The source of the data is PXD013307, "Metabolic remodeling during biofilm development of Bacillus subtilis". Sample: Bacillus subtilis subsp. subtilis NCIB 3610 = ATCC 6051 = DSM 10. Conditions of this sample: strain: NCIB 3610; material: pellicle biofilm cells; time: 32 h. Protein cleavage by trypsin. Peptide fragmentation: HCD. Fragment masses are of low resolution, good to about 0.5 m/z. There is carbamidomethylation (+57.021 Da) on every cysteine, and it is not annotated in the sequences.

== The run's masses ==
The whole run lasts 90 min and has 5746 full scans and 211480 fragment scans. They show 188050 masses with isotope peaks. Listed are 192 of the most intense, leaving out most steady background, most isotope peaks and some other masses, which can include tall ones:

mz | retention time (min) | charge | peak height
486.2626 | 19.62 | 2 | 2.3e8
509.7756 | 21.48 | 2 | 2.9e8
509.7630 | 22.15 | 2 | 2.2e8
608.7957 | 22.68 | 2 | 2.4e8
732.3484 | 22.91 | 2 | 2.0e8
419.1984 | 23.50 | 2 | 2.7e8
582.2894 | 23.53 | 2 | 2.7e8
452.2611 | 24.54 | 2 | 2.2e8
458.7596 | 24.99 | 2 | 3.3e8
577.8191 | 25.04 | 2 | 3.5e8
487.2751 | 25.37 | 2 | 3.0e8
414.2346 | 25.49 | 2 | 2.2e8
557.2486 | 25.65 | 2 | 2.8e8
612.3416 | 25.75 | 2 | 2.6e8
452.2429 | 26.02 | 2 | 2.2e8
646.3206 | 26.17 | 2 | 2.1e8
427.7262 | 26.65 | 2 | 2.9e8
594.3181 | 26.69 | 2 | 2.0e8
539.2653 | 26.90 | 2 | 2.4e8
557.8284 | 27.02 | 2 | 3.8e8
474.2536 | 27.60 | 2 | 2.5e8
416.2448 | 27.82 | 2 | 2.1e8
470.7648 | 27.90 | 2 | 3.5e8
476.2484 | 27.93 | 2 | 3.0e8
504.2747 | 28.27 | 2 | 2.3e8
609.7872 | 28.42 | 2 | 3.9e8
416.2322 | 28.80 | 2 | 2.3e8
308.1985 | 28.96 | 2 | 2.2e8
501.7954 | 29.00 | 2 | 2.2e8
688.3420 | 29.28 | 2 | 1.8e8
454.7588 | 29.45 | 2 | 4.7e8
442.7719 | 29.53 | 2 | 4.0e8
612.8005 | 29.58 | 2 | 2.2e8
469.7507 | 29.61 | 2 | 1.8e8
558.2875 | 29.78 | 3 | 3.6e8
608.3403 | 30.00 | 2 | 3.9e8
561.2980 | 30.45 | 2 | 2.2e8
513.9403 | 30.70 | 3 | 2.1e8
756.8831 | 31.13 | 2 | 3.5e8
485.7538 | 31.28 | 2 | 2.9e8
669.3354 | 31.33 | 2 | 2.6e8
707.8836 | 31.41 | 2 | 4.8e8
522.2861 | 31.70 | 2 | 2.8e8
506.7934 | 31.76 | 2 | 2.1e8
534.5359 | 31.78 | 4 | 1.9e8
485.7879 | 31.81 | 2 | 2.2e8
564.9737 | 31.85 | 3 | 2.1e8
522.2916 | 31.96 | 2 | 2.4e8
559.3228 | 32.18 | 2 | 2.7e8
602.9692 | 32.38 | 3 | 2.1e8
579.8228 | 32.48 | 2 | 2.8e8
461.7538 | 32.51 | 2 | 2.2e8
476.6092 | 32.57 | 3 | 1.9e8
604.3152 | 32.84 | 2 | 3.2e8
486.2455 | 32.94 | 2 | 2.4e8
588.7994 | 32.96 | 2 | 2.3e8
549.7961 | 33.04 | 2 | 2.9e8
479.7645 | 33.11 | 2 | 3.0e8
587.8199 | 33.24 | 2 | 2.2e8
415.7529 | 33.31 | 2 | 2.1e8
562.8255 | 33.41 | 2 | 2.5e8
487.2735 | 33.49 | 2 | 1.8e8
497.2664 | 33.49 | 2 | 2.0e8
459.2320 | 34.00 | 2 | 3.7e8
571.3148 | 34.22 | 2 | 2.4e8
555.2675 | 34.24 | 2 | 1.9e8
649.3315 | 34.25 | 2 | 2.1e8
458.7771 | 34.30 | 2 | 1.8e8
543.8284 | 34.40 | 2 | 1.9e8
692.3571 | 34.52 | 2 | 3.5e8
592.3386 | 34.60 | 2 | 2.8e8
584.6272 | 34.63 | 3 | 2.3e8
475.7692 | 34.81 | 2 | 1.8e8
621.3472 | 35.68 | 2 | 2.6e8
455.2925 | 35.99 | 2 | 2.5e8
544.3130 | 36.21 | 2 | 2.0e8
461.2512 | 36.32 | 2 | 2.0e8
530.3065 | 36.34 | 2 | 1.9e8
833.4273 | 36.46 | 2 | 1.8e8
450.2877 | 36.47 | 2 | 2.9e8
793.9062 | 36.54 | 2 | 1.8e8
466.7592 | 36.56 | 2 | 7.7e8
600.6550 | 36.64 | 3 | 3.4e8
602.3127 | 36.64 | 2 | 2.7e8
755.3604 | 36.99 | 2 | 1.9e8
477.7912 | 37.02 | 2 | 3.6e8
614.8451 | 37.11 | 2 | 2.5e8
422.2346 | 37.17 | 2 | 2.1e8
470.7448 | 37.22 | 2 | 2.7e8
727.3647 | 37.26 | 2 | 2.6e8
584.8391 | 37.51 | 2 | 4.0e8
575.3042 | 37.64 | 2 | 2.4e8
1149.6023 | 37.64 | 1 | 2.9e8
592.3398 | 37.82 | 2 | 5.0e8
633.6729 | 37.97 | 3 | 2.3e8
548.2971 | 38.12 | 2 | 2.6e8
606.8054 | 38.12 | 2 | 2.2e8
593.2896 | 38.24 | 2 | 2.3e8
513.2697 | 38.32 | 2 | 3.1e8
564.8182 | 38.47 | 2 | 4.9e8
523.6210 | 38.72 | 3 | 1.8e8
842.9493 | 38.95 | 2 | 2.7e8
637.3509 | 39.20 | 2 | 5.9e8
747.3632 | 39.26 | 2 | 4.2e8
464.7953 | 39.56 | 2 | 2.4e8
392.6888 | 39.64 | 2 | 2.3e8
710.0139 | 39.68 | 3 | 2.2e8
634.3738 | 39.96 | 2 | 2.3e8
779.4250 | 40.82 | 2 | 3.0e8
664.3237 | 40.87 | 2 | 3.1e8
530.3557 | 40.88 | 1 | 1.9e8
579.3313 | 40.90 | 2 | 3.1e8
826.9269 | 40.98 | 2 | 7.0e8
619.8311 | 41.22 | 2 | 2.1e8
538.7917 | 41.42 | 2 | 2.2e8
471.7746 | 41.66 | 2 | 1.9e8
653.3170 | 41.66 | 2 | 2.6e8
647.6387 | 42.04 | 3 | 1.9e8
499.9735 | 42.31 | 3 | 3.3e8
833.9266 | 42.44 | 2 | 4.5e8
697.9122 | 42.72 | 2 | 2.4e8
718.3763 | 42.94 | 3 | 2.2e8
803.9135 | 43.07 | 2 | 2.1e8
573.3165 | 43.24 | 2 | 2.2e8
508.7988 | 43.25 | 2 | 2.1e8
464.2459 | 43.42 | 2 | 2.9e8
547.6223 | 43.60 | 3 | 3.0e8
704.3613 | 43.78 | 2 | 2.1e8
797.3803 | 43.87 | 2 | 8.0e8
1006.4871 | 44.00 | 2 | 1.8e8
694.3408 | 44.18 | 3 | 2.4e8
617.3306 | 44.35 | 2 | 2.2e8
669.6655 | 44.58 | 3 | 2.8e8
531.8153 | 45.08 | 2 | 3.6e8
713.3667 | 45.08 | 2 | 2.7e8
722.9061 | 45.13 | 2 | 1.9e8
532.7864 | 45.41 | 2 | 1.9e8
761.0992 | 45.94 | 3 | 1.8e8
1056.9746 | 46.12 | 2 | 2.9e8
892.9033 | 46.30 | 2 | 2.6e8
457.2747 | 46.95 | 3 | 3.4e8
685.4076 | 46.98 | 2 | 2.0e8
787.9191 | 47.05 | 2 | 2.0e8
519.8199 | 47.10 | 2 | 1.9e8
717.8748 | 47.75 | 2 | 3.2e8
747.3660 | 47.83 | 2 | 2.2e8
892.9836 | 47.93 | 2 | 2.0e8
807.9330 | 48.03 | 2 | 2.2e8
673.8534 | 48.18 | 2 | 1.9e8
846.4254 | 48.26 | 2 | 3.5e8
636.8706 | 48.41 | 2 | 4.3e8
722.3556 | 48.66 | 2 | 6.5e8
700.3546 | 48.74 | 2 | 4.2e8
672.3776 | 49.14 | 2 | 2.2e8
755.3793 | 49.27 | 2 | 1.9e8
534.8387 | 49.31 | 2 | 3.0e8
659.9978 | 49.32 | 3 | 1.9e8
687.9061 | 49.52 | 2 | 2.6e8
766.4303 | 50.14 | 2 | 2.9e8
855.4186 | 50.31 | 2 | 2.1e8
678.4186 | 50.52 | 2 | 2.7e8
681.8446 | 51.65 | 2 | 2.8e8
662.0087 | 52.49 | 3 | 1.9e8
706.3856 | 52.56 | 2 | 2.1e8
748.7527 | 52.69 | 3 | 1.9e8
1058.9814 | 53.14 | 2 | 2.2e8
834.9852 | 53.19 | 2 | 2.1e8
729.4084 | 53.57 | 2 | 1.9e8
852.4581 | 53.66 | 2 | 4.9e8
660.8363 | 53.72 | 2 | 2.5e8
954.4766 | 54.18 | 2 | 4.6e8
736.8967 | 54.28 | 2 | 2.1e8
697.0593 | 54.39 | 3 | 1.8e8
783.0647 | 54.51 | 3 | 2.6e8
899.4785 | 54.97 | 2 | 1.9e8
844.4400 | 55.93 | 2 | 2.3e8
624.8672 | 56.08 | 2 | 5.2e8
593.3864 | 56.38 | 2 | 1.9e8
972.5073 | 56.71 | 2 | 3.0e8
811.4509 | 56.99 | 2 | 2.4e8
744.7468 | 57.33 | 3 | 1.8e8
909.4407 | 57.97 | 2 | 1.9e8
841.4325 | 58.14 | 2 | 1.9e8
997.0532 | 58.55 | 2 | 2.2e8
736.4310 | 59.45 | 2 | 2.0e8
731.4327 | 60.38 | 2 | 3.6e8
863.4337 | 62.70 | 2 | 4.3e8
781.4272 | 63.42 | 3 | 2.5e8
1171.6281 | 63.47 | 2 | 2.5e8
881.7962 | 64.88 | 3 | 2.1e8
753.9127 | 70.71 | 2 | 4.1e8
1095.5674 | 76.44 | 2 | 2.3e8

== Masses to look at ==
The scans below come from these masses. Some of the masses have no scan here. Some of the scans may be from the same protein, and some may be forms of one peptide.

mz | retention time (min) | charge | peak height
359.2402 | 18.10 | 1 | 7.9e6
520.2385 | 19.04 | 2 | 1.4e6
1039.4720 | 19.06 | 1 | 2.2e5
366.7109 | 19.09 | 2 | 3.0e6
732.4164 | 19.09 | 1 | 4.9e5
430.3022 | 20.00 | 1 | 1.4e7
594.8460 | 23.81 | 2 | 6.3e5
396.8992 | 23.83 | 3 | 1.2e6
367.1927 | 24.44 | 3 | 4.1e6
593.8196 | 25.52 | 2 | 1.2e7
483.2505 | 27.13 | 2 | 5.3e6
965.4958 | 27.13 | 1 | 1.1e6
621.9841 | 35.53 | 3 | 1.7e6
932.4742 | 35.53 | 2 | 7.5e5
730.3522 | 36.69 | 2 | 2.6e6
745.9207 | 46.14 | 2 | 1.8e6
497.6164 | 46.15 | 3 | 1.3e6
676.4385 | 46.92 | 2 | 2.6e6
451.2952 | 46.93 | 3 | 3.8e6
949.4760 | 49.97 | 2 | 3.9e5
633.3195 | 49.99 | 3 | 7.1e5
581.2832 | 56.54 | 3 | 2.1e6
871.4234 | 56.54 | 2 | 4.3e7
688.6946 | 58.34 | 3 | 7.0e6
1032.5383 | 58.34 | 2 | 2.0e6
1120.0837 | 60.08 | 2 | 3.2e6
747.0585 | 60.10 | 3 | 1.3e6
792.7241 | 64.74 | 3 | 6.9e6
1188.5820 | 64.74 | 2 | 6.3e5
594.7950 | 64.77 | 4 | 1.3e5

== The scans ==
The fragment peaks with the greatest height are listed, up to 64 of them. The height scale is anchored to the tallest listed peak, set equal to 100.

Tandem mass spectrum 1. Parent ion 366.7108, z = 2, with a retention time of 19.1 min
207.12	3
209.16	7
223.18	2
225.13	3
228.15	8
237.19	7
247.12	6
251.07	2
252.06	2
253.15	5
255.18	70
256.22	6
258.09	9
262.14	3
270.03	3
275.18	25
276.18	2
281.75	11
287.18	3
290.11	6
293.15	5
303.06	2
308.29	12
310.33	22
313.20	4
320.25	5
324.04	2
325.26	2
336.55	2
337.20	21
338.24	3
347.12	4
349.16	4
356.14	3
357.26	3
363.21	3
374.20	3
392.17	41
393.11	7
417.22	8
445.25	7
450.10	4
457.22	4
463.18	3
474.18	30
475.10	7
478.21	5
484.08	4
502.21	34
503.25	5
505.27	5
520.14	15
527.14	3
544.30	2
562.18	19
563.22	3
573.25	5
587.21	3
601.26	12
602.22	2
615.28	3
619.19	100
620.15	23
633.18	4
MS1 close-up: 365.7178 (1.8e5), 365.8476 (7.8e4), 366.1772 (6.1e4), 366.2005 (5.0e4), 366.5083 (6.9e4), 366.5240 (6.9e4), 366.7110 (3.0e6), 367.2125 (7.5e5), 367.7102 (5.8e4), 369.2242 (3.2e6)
Peak assignments: y2 (255.18); y3 (392.17); y4 (505.27); y5 (562.18); y5++ (281.75); y6 (619.19); y6++ (310.33); b3 (228.15); b5 (478.21); b6 (615.28); b6++ (308.29); y3 isotope (393.11); y5 isotope (563.22); y6 isotope (620.15)
Rank 1: LGGIHHV [very strong, 99%]

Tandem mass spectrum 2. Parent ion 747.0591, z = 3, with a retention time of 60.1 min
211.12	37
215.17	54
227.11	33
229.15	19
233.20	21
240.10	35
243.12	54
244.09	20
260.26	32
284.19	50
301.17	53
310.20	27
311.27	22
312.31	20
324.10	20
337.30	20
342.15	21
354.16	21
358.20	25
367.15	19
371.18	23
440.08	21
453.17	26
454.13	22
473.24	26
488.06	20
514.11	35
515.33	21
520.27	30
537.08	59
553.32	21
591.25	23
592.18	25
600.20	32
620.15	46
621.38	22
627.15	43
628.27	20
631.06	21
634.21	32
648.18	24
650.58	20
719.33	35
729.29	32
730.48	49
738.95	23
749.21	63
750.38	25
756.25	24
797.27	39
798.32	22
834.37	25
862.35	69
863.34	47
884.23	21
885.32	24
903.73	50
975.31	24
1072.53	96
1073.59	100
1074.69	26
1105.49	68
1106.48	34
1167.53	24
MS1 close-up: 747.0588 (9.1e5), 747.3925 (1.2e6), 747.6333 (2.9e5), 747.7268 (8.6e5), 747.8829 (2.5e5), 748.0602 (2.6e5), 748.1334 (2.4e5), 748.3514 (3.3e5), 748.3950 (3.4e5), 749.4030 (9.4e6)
Peak assignments: y2 (310.20); y3 (473.24); y4 (620.15); y5 (749.21); y6 (862.35); y7 (975.31); y8 (1072.53); b3 (284.19); b8 (797.27); b10++ (520.27); b11 (1167.53); y5 isotope (750.38); b8 isotope (798.32); y6 isotope (863.34)
Rank 1: LGIPEGTELEQPIIEFYYK [very strong, 99%]

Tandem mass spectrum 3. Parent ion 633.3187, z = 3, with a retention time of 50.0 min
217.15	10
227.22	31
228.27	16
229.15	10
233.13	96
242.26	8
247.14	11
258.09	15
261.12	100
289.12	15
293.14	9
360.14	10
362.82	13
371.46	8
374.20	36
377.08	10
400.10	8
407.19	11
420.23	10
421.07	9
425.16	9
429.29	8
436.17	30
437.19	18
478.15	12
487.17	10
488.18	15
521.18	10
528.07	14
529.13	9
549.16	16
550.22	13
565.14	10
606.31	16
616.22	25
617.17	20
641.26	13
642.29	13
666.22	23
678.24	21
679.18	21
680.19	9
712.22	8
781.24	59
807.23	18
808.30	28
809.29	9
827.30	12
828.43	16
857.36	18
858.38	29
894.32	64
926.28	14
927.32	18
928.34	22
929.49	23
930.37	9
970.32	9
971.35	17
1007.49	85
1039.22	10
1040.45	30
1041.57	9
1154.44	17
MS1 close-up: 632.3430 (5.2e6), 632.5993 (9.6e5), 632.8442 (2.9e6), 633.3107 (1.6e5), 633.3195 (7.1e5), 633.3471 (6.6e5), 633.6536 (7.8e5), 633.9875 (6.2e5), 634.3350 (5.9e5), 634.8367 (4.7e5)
Peak assignments: y2 (289.12); y3 (436.17); y4 (549.16); y5 (678.24); y6 (807.23); y7 (970.32); y8++ (521.18); b6 (641.26); b8 (857.36); b8++ (429.29); b9 (928.34); b8-H2O++ (420.23); b12-H2O++ (666.22)
Rank 1: RNLGSLTDAYEEIFNR [very strong, 99%]

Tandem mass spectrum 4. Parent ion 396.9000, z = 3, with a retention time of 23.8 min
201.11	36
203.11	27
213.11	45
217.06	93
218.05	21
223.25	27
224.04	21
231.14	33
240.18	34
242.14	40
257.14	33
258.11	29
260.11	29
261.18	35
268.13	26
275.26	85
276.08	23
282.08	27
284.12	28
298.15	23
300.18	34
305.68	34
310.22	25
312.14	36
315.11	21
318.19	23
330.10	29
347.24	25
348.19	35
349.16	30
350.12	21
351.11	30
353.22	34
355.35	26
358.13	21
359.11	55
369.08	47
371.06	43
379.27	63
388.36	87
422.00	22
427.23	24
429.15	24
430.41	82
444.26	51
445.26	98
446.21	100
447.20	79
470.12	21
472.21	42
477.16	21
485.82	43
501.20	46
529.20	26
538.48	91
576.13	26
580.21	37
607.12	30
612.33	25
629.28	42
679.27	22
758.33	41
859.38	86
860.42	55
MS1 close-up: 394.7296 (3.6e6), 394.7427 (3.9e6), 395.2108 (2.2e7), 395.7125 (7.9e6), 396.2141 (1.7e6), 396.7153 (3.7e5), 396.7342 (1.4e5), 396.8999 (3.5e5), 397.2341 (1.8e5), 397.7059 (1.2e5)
Peak assignments: y2 (275.26); y3 (388.36); y4 (501.20); y5 (629.28); y5++ (315.11); y6 (758.33); y7 (859.38); y7++ (430.41); y9++ (538.48); b2 (201.11); b3 (330.10); y7 isotope (860.42)
Rank 1: ISETEQLIKK [very strong, 99%]

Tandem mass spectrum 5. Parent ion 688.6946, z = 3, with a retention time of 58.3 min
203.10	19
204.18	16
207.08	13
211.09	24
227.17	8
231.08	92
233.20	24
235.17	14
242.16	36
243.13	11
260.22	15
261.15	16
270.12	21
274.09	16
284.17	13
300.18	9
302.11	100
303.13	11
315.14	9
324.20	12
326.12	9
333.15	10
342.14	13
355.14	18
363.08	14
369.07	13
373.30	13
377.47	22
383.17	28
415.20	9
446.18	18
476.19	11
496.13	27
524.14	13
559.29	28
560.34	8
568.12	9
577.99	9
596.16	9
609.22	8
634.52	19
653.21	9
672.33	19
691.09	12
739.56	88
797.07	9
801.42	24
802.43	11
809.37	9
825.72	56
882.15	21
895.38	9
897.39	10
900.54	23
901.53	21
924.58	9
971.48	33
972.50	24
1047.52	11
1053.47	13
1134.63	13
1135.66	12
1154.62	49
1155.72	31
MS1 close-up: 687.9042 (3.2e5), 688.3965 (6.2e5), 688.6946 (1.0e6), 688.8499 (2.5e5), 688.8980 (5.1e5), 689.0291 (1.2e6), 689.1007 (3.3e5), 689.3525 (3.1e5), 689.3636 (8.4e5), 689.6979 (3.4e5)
Peak assignments: y2 (260.22); y3 (373.30); y5 (672.33); y6 (809.37); y7 (924.58); y8 (1053.47); y9 (1154.62); y9++ (577.99); y10++ (634.52); y11++ (691.09); y12++ (739.56); y13++ (797.07); y14++ (825.72); y15++ (882.15); b2 (231.08); b3 (302.11); b4 (415.20); y2-H2O (242.16); a2 (203.10); a3 (274.09); y4 or a6 (559.29); y9 isotope (1155.72)
Rank 1: DDALGDPLITEDHIWLLK [very strong, 99%]

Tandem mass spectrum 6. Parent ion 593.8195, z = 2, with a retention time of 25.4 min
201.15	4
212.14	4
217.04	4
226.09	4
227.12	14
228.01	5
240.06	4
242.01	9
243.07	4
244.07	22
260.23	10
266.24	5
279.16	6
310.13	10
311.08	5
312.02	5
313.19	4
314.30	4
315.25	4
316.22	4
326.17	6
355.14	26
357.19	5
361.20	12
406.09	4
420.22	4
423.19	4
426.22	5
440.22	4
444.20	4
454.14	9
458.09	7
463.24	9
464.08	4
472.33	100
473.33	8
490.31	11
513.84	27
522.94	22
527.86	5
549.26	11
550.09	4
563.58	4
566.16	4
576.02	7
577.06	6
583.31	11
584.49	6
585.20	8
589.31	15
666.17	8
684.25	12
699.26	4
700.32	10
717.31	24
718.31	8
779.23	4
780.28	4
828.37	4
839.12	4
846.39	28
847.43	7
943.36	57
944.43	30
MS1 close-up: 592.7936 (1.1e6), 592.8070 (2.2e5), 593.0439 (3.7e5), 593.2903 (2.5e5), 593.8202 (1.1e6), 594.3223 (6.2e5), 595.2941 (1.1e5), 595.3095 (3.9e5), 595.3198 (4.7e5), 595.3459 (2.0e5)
Peak assignments: y2 (260.23); y3 (361.20); y4 (490.31); y5 (589.31); y6 (717.31); y7 (846.39); y8 (943.36); y8++ (472.33); y9++ (522.94); b3 (244.07); y6-NH3 (700.32); y7-H2O (828.37); y8-H2O++ (463.24); y9-H2O++ (513.84); y10-H2O++ (549.26); b3-H2O (226.09); y6 isotope (718.31); y7 isotope (847.43); y8 isotope (944.43)
Rank 1: AATPEQVETIK [very strong, 99%]

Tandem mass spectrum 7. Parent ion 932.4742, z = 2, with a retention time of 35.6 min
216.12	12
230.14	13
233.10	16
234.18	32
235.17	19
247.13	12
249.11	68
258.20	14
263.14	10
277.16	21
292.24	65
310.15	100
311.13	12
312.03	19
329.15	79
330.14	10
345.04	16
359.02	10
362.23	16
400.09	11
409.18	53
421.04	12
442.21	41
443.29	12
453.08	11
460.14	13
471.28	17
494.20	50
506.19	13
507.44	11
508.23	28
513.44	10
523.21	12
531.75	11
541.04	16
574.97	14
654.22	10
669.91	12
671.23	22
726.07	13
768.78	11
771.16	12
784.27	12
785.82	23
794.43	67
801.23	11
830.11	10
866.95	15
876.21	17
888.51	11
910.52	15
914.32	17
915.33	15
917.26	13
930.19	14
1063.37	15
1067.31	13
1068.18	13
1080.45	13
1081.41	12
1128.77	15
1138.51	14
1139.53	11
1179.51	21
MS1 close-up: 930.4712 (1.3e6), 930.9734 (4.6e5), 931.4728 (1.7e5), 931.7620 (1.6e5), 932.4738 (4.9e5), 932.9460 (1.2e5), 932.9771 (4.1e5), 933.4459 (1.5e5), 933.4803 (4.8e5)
Peak assignments: y2 (310.15); y3 (409.18); y4 (508.23); y13++ (794.43); b2 (277.16); b4 (506.19); b9 (1080.45); y2-H2O (292.24); b9-NH3 (1063.37); a2 (249.11)
Rank 1: IYKTDDENTLYVVYK [very strong, 99%]

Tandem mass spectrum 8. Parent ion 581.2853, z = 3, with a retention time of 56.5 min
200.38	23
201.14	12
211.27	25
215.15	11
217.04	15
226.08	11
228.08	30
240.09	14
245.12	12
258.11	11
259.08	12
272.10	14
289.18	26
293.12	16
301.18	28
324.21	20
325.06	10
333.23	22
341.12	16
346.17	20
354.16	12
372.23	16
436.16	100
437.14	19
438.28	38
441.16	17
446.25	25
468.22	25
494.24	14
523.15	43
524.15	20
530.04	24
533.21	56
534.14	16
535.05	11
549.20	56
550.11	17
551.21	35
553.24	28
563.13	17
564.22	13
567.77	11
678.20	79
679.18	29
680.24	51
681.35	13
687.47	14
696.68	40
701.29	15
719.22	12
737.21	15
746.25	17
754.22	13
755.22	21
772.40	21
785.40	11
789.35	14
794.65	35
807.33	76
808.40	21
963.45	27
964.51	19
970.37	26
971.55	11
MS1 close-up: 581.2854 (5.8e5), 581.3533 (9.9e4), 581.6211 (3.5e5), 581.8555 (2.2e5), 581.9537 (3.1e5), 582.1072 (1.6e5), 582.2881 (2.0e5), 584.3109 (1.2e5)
Compared with scan 3, this peptide measures about 156.10 Da lighter. Shared peaks include scan 3's y2, y3, y4, y5, y6 and y7. Moved by the same mass: that scan's b8 to 701.29 (b7 here), b9 to 772.40 (b8 here).
Peak assignments: y2 (289.18); y3 (436.16); y4 (549.20); y5 (678.20); y6 (807.33); y7 (970.37); b2 (228.08); b7 (701.29); b8 (772.40); b10++ (533.21); y2-NH3 (272.10); y6-H2O (789.35); b4-H2O (354.16); b5-NH3 or b9++ (468.22); y3 isotope (437.14); y4 isotope (550.11); y5 isotope (679.18); y6 isotope (808.40); y7 isotope (971.55)
Rank 1: NLGSLTDAYEEIFNR [very strong, 99%]

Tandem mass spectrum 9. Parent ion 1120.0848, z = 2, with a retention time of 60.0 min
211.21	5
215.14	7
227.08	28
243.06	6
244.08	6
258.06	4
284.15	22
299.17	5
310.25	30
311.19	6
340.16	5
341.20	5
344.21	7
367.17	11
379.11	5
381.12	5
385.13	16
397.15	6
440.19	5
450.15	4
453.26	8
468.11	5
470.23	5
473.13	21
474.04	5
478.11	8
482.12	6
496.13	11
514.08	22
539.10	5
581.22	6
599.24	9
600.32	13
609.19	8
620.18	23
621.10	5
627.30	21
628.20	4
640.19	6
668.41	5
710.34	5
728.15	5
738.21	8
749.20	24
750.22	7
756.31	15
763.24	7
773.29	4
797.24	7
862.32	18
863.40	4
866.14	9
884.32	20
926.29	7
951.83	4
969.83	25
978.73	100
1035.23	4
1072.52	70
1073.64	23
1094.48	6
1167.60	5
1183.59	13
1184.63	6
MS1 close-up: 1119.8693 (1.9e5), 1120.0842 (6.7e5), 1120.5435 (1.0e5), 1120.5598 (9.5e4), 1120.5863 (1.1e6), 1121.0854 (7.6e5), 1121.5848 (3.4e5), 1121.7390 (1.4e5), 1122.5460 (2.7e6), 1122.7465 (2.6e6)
Same neutral mass as scan 2, at another charge and at about the same time. The peaks in common include that scan's b8, b11, y2, y3, y4, y5, y6 and y8.
Peak assignments: y2 (310.25); y3 (473.13); y4 (620.18); y5 (749.20); y6 (862.32); y8 (1072.52); y16++ (978.73); b3 (284.15); b4 (381.12); b7 (668.41); b8 (797.24); b11 (1167.60); y9-NH3 (1183.59); a5 (482.12); a7 (640.19); y3 isotope (474.04); y4 isotope (621.10); y5 isotope (750.22); y6 isotope (863.40); y8 isotope (1073.64); y9-NH3 isotope (1184.63)
Rank 1: LGIPEGTELEQPIIEFYYK [very strong, 99%]

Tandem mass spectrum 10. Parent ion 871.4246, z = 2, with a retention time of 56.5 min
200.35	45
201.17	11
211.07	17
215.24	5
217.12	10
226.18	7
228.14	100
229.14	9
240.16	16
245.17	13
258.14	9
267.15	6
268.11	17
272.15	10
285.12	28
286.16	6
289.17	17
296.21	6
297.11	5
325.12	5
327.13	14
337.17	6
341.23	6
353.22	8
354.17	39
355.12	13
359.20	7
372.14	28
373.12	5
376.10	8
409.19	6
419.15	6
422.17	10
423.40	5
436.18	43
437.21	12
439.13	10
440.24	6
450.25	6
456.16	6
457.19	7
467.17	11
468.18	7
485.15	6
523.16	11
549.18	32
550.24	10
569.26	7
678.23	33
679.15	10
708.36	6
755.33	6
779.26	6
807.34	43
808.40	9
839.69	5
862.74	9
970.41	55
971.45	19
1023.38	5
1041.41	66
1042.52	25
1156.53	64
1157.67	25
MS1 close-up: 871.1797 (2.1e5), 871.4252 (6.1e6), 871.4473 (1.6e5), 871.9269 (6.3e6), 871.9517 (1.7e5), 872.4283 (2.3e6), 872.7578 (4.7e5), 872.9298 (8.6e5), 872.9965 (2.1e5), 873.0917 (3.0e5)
Same neutral mass as scan 8, in a different charge state and at about the same time. Recurring here: that scan's b2, y2, y3, y4, y5, y6 and y7.
Peak assignments: y2 (289.17); y3 (436.18); y4 (549.18); y5 (678.23); y6 (807.34); y7 (970.41); y8 (1041.41); y9 (1156.53); b2 (228.14); b3 (285.12); b4 (372.14); b5 (485.15); y2-NH3 (272.15); y3-NH3 (419.15); y8-H2O (1023.38); b2-NH3 (211.07); b3-H2O (267.15); b3-NH3 (268.11); b4-H2O (354.17); b5-H2O (467.17); b6-NH3 (569.26); b8-NH3 (755.33); a5 (457.19); b4 isotope (373.12); y3 isotope (437.21); y4 isotope (550.24); y5 isotope (679.15); y6 isotope (808.40); y7 isotope (971.45); y8 isotope (1042.52); y9 isotope (1157.67)
Rank 1: NLGSLTDAYEEIFNR [very strong, 99%]

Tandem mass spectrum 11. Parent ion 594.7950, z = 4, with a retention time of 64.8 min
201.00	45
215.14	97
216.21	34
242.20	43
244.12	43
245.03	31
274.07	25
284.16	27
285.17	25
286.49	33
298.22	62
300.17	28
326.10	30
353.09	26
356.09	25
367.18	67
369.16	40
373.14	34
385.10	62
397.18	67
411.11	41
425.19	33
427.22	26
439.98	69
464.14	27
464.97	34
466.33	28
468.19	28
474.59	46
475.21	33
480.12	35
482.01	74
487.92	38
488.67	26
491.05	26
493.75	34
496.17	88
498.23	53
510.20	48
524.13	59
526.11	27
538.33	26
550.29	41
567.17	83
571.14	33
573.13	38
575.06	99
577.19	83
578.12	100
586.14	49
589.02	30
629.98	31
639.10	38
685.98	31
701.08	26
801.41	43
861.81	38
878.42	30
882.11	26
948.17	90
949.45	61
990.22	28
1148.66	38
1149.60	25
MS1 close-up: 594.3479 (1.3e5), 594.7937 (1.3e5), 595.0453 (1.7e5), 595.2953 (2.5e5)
Peak assignments: y2 (274.07); y3 (411.11); y4 (571.14); y5 (685.98); y6 (801.41); y7 (948.17); y9 (1148.66); y10++ (639.10); y11+++ (464.14); b2 (201.00); b3-H2O (284.16); y9 isotope (1149.60)
Rank 1: SITTIVNEELQSIFDDCHVR [very strong, 99%]

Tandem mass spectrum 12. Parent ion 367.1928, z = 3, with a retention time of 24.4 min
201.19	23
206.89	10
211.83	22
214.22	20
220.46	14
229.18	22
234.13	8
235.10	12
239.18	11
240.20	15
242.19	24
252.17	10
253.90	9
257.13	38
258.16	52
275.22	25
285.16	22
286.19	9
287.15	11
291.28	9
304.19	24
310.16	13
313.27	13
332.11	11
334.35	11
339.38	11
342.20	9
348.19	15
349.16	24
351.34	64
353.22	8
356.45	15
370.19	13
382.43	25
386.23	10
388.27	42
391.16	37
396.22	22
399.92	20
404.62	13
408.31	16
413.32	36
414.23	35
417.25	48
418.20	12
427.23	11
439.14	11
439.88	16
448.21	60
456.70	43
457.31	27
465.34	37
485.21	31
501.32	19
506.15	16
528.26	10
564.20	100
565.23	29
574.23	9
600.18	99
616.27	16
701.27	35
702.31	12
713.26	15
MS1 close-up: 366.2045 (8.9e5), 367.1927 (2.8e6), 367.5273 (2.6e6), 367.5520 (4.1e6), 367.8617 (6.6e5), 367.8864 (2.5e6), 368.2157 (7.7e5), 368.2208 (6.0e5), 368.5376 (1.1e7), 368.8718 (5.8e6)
Peak assignments: y2 (304.19); y3 (417.25); y4 (564.20); y5 (701.27); y5++ (351.34); y6++ (408.31); y7++ (465.34); b3 (285.16); a3 (257.13); y3 isotope (418.20); y4 isotope (565.23); y5 isotope (702.31)
Rank 1: GINNHFIER [strong, 90%]

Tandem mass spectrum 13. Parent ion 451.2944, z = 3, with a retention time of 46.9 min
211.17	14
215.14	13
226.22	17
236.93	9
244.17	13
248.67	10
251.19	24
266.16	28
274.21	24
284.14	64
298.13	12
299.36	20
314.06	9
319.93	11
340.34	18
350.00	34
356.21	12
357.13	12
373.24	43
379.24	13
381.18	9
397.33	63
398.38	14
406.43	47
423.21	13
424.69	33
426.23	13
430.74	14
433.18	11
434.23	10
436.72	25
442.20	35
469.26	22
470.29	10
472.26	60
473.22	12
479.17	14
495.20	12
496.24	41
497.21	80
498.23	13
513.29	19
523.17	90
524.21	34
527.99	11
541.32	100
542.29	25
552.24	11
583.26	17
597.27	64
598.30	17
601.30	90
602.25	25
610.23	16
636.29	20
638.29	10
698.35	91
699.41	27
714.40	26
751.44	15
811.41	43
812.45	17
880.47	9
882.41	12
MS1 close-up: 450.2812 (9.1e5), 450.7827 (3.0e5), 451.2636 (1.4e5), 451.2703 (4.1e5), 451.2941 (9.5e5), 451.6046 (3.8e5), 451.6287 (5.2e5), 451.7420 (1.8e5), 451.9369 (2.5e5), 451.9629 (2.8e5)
Peak assignments: y2 (274.21); y3 (373.24); y4 (472.26); y5 (601.30); y6 (714.40); y7 (811.41); y7++ (406.43); b4 (442.20); b5 (541.32); b6 (638.29); b6++ (319.93); b7 (751.44); b8 (880.47); y3-NH3 (356.21); y5-H2O (583.26); a5 (513.29); y4 isotope (473.22); b5 isotope (542.29); y5 isotope (602.25); y7 isotope (812.45)
Rank 1: KVTIVPLEVVVR [very strong, 99%]

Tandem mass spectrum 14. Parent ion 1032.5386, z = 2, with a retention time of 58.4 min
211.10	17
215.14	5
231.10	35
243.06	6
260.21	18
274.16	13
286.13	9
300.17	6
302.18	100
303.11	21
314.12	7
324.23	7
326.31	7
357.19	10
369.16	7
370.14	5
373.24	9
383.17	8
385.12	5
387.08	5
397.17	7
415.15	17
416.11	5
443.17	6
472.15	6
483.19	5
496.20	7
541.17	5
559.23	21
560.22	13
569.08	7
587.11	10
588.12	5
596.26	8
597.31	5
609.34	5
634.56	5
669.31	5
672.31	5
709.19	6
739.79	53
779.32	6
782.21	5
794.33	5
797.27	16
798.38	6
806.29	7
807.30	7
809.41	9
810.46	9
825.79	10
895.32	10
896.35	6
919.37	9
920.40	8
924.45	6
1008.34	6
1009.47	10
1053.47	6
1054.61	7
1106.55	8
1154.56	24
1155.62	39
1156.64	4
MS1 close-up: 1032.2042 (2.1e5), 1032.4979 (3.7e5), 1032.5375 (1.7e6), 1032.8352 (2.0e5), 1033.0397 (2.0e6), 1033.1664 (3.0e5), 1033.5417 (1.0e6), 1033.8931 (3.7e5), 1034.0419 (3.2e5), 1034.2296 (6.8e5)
Same neutral mass as scan 5, in a different charge state and at about the same time. Recurring here: that scan's y5, y6, y7, y8, y9, y10++, y12++ and y14++.
Peak assignments: y2 (260.21); y3 (373.24); y5 (672.31); y6 (809.41); y7 (924.45); y8 (1053.47); y9 (1154.56); y10++ (634.56); y12++ (739.79); y14++ (825.79); b2 (231.10); b3 (302.18); b4 (415.15); b5 (472.15); b6 (587.11); b8 (797.27); y2-NH3 (243.06); b4-H2O (397.17); b6-H2O (569.08); b8-H2O (779.32); a3 (274.16); a4 (387.08); y4 or a6 (559.23); b4 isotope (416.11); b6 isotope (588.12); b8 isotope (798.38)
Rank 1: DDALGDPLITEDHIWLLK [very strong, 99%]

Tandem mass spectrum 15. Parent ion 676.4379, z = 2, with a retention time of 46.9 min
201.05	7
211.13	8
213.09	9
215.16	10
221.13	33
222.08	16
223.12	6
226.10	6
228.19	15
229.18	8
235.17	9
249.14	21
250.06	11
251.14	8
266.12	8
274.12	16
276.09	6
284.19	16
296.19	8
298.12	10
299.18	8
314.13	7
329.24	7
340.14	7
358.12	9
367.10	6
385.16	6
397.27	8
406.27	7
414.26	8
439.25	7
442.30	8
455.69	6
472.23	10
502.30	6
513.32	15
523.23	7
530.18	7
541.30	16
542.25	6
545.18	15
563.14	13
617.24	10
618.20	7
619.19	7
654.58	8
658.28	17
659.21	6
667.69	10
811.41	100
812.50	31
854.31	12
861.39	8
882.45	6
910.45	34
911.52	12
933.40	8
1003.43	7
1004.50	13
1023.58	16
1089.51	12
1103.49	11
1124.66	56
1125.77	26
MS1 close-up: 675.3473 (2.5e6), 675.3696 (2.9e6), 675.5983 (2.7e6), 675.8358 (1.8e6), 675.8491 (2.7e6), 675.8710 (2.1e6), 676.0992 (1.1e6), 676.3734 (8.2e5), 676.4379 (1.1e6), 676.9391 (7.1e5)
Same neutral mass as scan 13, at another charge and at about the same time. The peaks in common include that scan's b4, b5, y2, y4, y7 and y7++.
Peak assignments: y2 (274.12); y4 (472.23); y6++ (358.12); y7 (811.41); y7++ (406.27); y8 (910.45); y8++ (455.69); y9 (1023.58); y10 (1124.66); b2 (228.19); b3 (329.24); b4 (442.30); b5 (541.30); b2-NH3 (211.13); b5-H2O (523.23); a4 (414.26); a5 (513.32); p-H2O++ (667.69); b5 isotope (542.25); y7 isotope (812.50); y8 isotope (911.52); y10 isotope (1125.77)
Rank 1: KVTIVPLEVVVR [very strong, 99%]

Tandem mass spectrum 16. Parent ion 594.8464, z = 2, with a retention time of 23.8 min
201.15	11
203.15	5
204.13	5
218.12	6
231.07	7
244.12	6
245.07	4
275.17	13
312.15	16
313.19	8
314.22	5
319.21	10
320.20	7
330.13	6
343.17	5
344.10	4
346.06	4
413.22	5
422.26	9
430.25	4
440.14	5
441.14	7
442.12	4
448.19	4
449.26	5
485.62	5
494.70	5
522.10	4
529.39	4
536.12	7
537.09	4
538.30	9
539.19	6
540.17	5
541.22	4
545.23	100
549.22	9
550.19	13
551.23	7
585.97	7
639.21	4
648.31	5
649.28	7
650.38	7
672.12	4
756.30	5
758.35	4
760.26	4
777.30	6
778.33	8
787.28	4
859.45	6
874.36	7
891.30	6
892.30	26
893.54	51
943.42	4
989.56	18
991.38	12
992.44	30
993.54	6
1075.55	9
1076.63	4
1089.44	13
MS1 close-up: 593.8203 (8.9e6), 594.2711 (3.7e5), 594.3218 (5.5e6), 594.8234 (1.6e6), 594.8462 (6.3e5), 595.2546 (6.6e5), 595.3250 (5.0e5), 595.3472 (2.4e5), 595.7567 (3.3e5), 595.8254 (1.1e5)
Same neutral mass as scan 4, in a different charge state and at about the same time. Recurring here: that scan's b2, b3, y2, y6, y7 and y9++.
Peak assignments: y2 (275.17); y6 (758.35); y7 (859.45); y9 (1075.55); y9++ (538.30); b2 (201.15); b3 (330.13); b3-H2O (312.15); b4-H2O (413.22); y9 isotope (1076.63)
Rank 1: ISETEQLIKK [strong, 90%]

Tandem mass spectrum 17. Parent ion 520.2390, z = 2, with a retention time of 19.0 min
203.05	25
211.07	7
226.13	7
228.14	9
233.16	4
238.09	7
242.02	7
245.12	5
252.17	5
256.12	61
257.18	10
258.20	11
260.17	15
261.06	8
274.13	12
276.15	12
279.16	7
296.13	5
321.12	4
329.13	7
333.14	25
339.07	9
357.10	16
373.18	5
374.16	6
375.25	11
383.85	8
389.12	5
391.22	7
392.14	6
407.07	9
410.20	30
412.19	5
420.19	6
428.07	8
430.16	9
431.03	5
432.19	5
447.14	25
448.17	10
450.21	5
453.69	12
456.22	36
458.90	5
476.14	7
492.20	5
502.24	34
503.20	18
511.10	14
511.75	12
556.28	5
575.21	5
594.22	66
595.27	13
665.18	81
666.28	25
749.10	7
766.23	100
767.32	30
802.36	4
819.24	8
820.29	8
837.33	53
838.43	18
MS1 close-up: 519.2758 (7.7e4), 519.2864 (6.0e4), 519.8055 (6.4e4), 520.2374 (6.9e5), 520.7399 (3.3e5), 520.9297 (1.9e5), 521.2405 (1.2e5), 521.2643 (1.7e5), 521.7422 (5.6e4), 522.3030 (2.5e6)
Peak assignments: y2 (276.15); y3 (333.14); y4 (447.14); y5 (594.22); y6 (665.18); y7 (766.23); y8 (837.33); b2 (203.05); b3 (274.13); b4 (375.25); y2-H2O (258.20); y4-NH3 (430.16); y8-NH3 (820.29); b3-H2O (256.12); b4-H2O (357.10); b5-H2O (428.07); b6-H2O (575.21); p-H2O++ (511.10); y4 isotope (448.17); y5 isotope (595.27); y6 isotope (666.28); y7 isotope (767.32); y8 isotope (838.43)
Rank 1: DSATAFNGEK [very strong, 99%]

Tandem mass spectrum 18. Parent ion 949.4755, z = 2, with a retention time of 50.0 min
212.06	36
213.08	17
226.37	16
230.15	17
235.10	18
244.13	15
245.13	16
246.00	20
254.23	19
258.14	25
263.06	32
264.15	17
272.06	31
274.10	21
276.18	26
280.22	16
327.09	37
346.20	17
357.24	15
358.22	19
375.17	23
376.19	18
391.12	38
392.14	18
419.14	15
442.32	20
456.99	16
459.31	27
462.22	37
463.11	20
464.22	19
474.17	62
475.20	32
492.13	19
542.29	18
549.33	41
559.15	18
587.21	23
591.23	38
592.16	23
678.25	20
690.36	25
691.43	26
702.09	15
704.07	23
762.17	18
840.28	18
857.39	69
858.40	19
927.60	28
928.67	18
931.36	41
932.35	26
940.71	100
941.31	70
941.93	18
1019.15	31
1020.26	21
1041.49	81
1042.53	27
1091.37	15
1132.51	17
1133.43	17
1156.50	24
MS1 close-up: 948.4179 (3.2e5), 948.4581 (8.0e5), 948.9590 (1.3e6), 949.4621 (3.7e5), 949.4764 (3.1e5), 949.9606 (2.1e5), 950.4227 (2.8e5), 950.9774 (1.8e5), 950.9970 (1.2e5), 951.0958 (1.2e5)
The same neutral mass as scan 3, at another charge and at about the same time. Shared peaks include scan 3's b8, y4 and y5.
Peak assignments: y4 (549.33); y5 (678.25); y8 (1041.49); y9 (1156.50); b8 (857.39); b10 (1091.37); y3-NH3 (419.14); b2-NH3 (254.23); p-H2O++ (940.71); p-NH3++ (941.31); b8 isotope (858.40); y8 isotope (1042.53)
Rank 1: RNLGSLTDAYEEIFNR [strong, 90%]

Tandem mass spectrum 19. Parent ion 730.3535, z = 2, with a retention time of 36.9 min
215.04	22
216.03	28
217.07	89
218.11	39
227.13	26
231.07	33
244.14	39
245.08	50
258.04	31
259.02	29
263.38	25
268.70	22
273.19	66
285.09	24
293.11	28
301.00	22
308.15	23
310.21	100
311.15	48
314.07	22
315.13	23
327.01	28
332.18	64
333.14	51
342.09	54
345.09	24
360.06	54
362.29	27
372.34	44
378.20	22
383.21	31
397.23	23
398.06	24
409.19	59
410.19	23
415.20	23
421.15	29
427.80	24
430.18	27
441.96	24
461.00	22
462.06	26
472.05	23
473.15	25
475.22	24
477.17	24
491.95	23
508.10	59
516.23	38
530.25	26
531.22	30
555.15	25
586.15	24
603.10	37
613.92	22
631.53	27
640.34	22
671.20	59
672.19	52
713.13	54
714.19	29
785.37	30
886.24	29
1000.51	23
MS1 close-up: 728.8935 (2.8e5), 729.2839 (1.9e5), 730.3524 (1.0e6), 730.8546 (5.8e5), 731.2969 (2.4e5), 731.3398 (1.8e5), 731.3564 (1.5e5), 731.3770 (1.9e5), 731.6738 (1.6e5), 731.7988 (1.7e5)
Relative to scan 7, the neutral mass is about 404.24 Da lighter. Shared peaks include that scan's y2, y3 and y4.
Peak assignments: y2 (310.21); y3 (409.19); y4 (508.10); y5 (671.20); b2 (217.07); b3 (332.18); b4 (461.00); y2-NH3 (293.11); b3-H2O (314.07)
Rank 1: TDDENTLYVVYK [very strong, 98%]

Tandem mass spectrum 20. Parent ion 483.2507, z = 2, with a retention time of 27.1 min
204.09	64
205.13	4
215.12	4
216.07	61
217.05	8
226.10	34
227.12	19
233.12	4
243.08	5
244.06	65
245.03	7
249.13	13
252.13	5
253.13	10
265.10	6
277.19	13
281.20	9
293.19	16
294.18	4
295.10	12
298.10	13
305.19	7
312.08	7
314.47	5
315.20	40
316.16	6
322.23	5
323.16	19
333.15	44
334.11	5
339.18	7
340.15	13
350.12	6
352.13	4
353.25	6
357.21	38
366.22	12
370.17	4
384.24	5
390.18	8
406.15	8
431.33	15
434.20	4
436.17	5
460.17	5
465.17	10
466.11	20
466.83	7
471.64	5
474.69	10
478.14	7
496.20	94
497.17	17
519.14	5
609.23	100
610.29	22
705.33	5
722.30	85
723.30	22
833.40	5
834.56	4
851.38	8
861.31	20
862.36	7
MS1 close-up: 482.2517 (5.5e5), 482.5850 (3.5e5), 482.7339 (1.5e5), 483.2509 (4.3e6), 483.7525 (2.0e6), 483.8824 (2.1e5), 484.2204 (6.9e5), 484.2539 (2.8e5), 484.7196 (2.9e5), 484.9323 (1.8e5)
Peak assignments: y2 (204.09); y3 (333.15); y4 (496.20); y5 (609.23); y5++ (305.19); y6 (722.30); y7 (851.38); b2 (244.06); b3 (357.21); y4-H2O (478.14); y6-NH3 (705.33); y7-H2O (833.40); b2-H2O (226.10); b3-H2O (339.18); b3-NH3 (340.15); a2 (216.07); y4 isotope (497.17); y5 isotope (610.29); y6 isotope (723.30)
Rank 1: NELLYEGK [very strong, 99%]

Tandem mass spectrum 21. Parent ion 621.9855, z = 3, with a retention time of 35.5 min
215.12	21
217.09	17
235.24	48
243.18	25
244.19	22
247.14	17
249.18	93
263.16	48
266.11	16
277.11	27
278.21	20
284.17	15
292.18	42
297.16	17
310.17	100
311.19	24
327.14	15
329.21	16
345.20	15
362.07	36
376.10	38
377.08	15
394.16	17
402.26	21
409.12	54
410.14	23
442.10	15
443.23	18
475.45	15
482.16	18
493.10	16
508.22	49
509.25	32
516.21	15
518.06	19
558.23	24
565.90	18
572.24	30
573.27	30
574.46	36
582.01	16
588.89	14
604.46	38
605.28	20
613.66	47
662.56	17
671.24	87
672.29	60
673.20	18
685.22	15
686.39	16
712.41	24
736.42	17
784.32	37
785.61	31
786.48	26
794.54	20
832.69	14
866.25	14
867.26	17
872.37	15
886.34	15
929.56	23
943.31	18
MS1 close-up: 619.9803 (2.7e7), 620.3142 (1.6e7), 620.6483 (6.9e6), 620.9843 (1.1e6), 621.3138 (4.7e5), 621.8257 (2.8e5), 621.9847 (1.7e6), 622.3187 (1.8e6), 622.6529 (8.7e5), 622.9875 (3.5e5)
The same neutral mass as scan 7, in a different charge state and at about the same time. Shared peaks include scan 7's b2, y2, y3, y4 and y13++.
Peak assignments: y2 (310.17); y3 (409.12); y4 (508.22); y5 (671.24); y6 (784.32); y7++ (443.23); y13++ (794.54); b2 (277.11); a2 (249.18)
Rank 1: IYKTDDENTLYVVYK [very strong, 99%]

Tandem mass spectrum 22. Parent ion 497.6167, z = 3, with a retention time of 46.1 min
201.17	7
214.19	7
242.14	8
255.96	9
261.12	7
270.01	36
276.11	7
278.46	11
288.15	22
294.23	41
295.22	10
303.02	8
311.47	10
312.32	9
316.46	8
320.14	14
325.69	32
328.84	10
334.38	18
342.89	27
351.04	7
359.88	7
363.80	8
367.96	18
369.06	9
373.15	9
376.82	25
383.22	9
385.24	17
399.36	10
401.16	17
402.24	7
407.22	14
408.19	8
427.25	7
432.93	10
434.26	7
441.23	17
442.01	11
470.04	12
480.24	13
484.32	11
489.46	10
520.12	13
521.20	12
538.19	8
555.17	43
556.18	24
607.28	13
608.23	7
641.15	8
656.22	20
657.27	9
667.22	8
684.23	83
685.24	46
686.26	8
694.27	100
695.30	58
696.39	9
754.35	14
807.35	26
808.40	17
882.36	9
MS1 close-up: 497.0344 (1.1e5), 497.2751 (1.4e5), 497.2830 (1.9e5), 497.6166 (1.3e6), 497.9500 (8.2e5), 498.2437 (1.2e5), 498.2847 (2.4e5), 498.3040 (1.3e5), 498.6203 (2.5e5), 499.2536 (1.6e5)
Peak assignments: y2 (294.23); y3 (407.22); y4 (520.12); y5 (607.28); y6 (694.27); y7 (807.35); b2 (214.19); b4 (441.23); b5 (555.17); b6 (684.23); b6++ (342.89); b7++ (399.36); y2-H2O (276.11); b5-NH3 (538.19); b6 isotope (685.24); y6 isotope (695.30); y7 isotope (808.40)
Rank 1: GRLNNEISSLIFK [very strong, 99%]

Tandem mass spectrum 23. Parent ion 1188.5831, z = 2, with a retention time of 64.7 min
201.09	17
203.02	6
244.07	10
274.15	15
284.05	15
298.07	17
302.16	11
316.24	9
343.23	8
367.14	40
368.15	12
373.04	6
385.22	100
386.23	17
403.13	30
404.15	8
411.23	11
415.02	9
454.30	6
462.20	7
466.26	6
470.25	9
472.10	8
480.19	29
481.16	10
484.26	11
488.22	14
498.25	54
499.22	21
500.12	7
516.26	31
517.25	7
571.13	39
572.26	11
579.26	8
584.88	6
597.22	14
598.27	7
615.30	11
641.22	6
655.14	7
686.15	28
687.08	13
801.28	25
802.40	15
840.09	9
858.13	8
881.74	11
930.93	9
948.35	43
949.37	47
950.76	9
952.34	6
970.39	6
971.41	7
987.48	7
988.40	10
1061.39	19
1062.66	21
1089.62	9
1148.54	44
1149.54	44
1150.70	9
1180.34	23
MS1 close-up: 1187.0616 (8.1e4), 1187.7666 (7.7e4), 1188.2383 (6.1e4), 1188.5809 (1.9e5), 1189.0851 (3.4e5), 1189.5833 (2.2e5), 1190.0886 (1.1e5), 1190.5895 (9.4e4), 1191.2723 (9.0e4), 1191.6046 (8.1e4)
Same neutral mass as scan 11, in a different charge state and at about the same time. The peaks in common include scan 11's b2, y3, y4, y5, y6, y7 and y9.
Peak assignments: y3 (411.23); y4 (571.13); y5 (686.15); y6 (801.28); y7 (948.35); y8 (1061.39); y9 (1148.54); y15++ (930.93); b2 (201.09); b3 (302.16); b4 (403.13); b5 (516.26); b6 (615.30); b9 (987.48); b3-H2O (284.05); b4-H2O (385.22); b5-H2O (498.25); b6-H2O (597.22); b9-NH3 (970.39); a5 (488.22); y2 or a3 (274.15); b4-H2O isotope (386.23); b4 isotope (404.15); b5-H2O isotope (499.22); b5 isotope (517.25); y4 isotope (572.26); y5 isotope (687.08); y6 isotope (802.40)
Rank 1: SITTIVNEELQSIFDDCHVR [very strong, 99%]

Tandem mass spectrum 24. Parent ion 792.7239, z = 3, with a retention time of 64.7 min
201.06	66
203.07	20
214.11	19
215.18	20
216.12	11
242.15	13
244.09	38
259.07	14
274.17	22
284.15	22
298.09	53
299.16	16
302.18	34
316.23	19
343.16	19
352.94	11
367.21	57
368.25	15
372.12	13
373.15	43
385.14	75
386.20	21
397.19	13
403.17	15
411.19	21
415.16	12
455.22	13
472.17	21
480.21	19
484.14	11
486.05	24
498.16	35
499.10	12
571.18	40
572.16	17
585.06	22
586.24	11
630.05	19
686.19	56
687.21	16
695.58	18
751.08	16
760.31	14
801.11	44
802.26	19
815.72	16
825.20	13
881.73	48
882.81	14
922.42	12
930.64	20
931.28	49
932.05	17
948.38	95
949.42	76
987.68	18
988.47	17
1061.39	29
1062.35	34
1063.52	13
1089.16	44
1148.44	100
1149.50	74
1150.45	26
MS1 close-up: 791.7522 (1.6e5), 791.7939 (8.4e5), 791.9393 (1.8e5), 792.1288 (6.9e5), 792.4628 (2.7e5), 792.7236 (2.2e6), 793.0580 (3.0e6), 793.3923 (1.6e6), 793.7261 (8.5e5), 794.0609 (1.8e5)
The same neutral mass as scan 11, in a different charge state and at about the same time. Shared peaks include that scan's b2, y2, y3, y4, y5, y6, y7 and y9.
Peak assignments: y2 (274.17); y3 (411.19); y4 (571.18); y5 (686.19); y6 (801.11); y7 (948.38); y8 (1061.39); y9 (1148.44); y11++ (695.58); y12++ (760.31); y14++ (881.73); y16++ (987.68); b2 (201.06); b3 (302.18); b4 (403.17); b3-H2O (284.15); b4-H2O (385.14); y15++ or y7-NH3 (931.28); b4-H2O isotope (386.20); y4 isotope (572.16); y5 isotope (687.21); y6 isotope (802.26); y9 isotope (1149.50)
Rank 1: SITTIVNEELQSIFDDCHVR [very strong, 99%]

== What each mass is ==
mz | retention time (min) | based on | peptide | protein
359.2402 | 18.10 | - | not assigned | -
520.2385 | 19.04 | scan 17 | DSATAFNGEK | purC
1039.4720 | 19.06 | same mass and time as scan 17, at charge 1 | DSATAFNGEK | purC
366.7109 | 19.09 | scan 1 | LGGIHHV | purC
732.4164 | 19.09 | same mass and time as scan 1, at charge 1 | LGGIHHV | purC
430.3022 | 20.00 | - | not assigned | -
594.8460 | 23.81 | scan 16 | ISETEQLIKK | purC
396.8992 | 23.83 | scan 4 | ISETEQLIKK | purC
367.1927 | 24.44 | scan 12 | GINNHFIER | purC
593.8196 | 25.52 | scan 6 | AATPEQVETIK | purC
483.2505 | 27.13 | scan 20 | NELLYEGK | purC
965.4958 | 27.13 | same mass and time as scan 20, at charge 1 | NELLYEGK | purC
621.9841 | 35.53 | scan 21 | IYKTDDENTLYVVYK | purC
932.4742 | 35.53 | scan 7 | IYKTDDENTLYVVYK | purC
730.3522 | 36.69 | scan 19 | TDDENTLYVVYK | purC
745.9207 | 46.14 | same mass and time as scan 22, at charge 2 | GRLNNEISSLIFK | purC
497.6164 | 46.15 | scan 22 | GRLNNEISSLIFK | purC
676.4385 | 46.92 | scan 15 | KVTIVPLEVVVR | purC
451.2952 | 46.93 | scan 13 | KVTIVPLEVVVR | purC
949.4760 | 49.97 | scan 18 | RNLGSLTDAYEEIFNR | purC
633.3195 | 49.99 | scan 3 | RNLGSLTDAYEEIFNR | purC
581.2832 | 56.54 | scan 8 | NLGSLTDAYEEIFNR | purC
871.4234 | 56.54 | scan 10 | NLGSLTDAYEEIFNR | purC
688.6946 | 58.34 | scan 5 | DDALGDPLITEDHIWLLK | purC
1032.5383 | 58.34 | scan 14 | DDALGDPLITEDHIWLLK | purC
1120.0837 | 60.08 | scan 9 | LGIPEGTELEQPIIEFYYK | purC
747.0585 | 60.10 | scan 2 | LGIPEGTELEQPIIEFYYK | purC
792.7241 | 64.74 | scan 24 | SITTIVNEELQSIFDDCHVR | purC
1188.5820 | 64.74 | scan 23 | SITTIVNEELQSIFDDCHVR | purC
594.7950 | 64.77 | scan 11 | SITTIVNEELQSIFDDCHVR | purC

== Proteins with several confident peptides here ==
- Scans 1, 2, 3, 4, 5, 6, 7, 8, 9, 10, 11, 12, 13, 14, 15, 16, 17, 18, 19, 20, 21, 22, 23 and 24: 15 peptides of Phosphoribosylaminoimidazole-succinocarboxamide synthase (purC, P12046). These scans cover residues 6-13, 17-41, 49-61, 67-96, 107-174 and 219-241 of its 241 residues.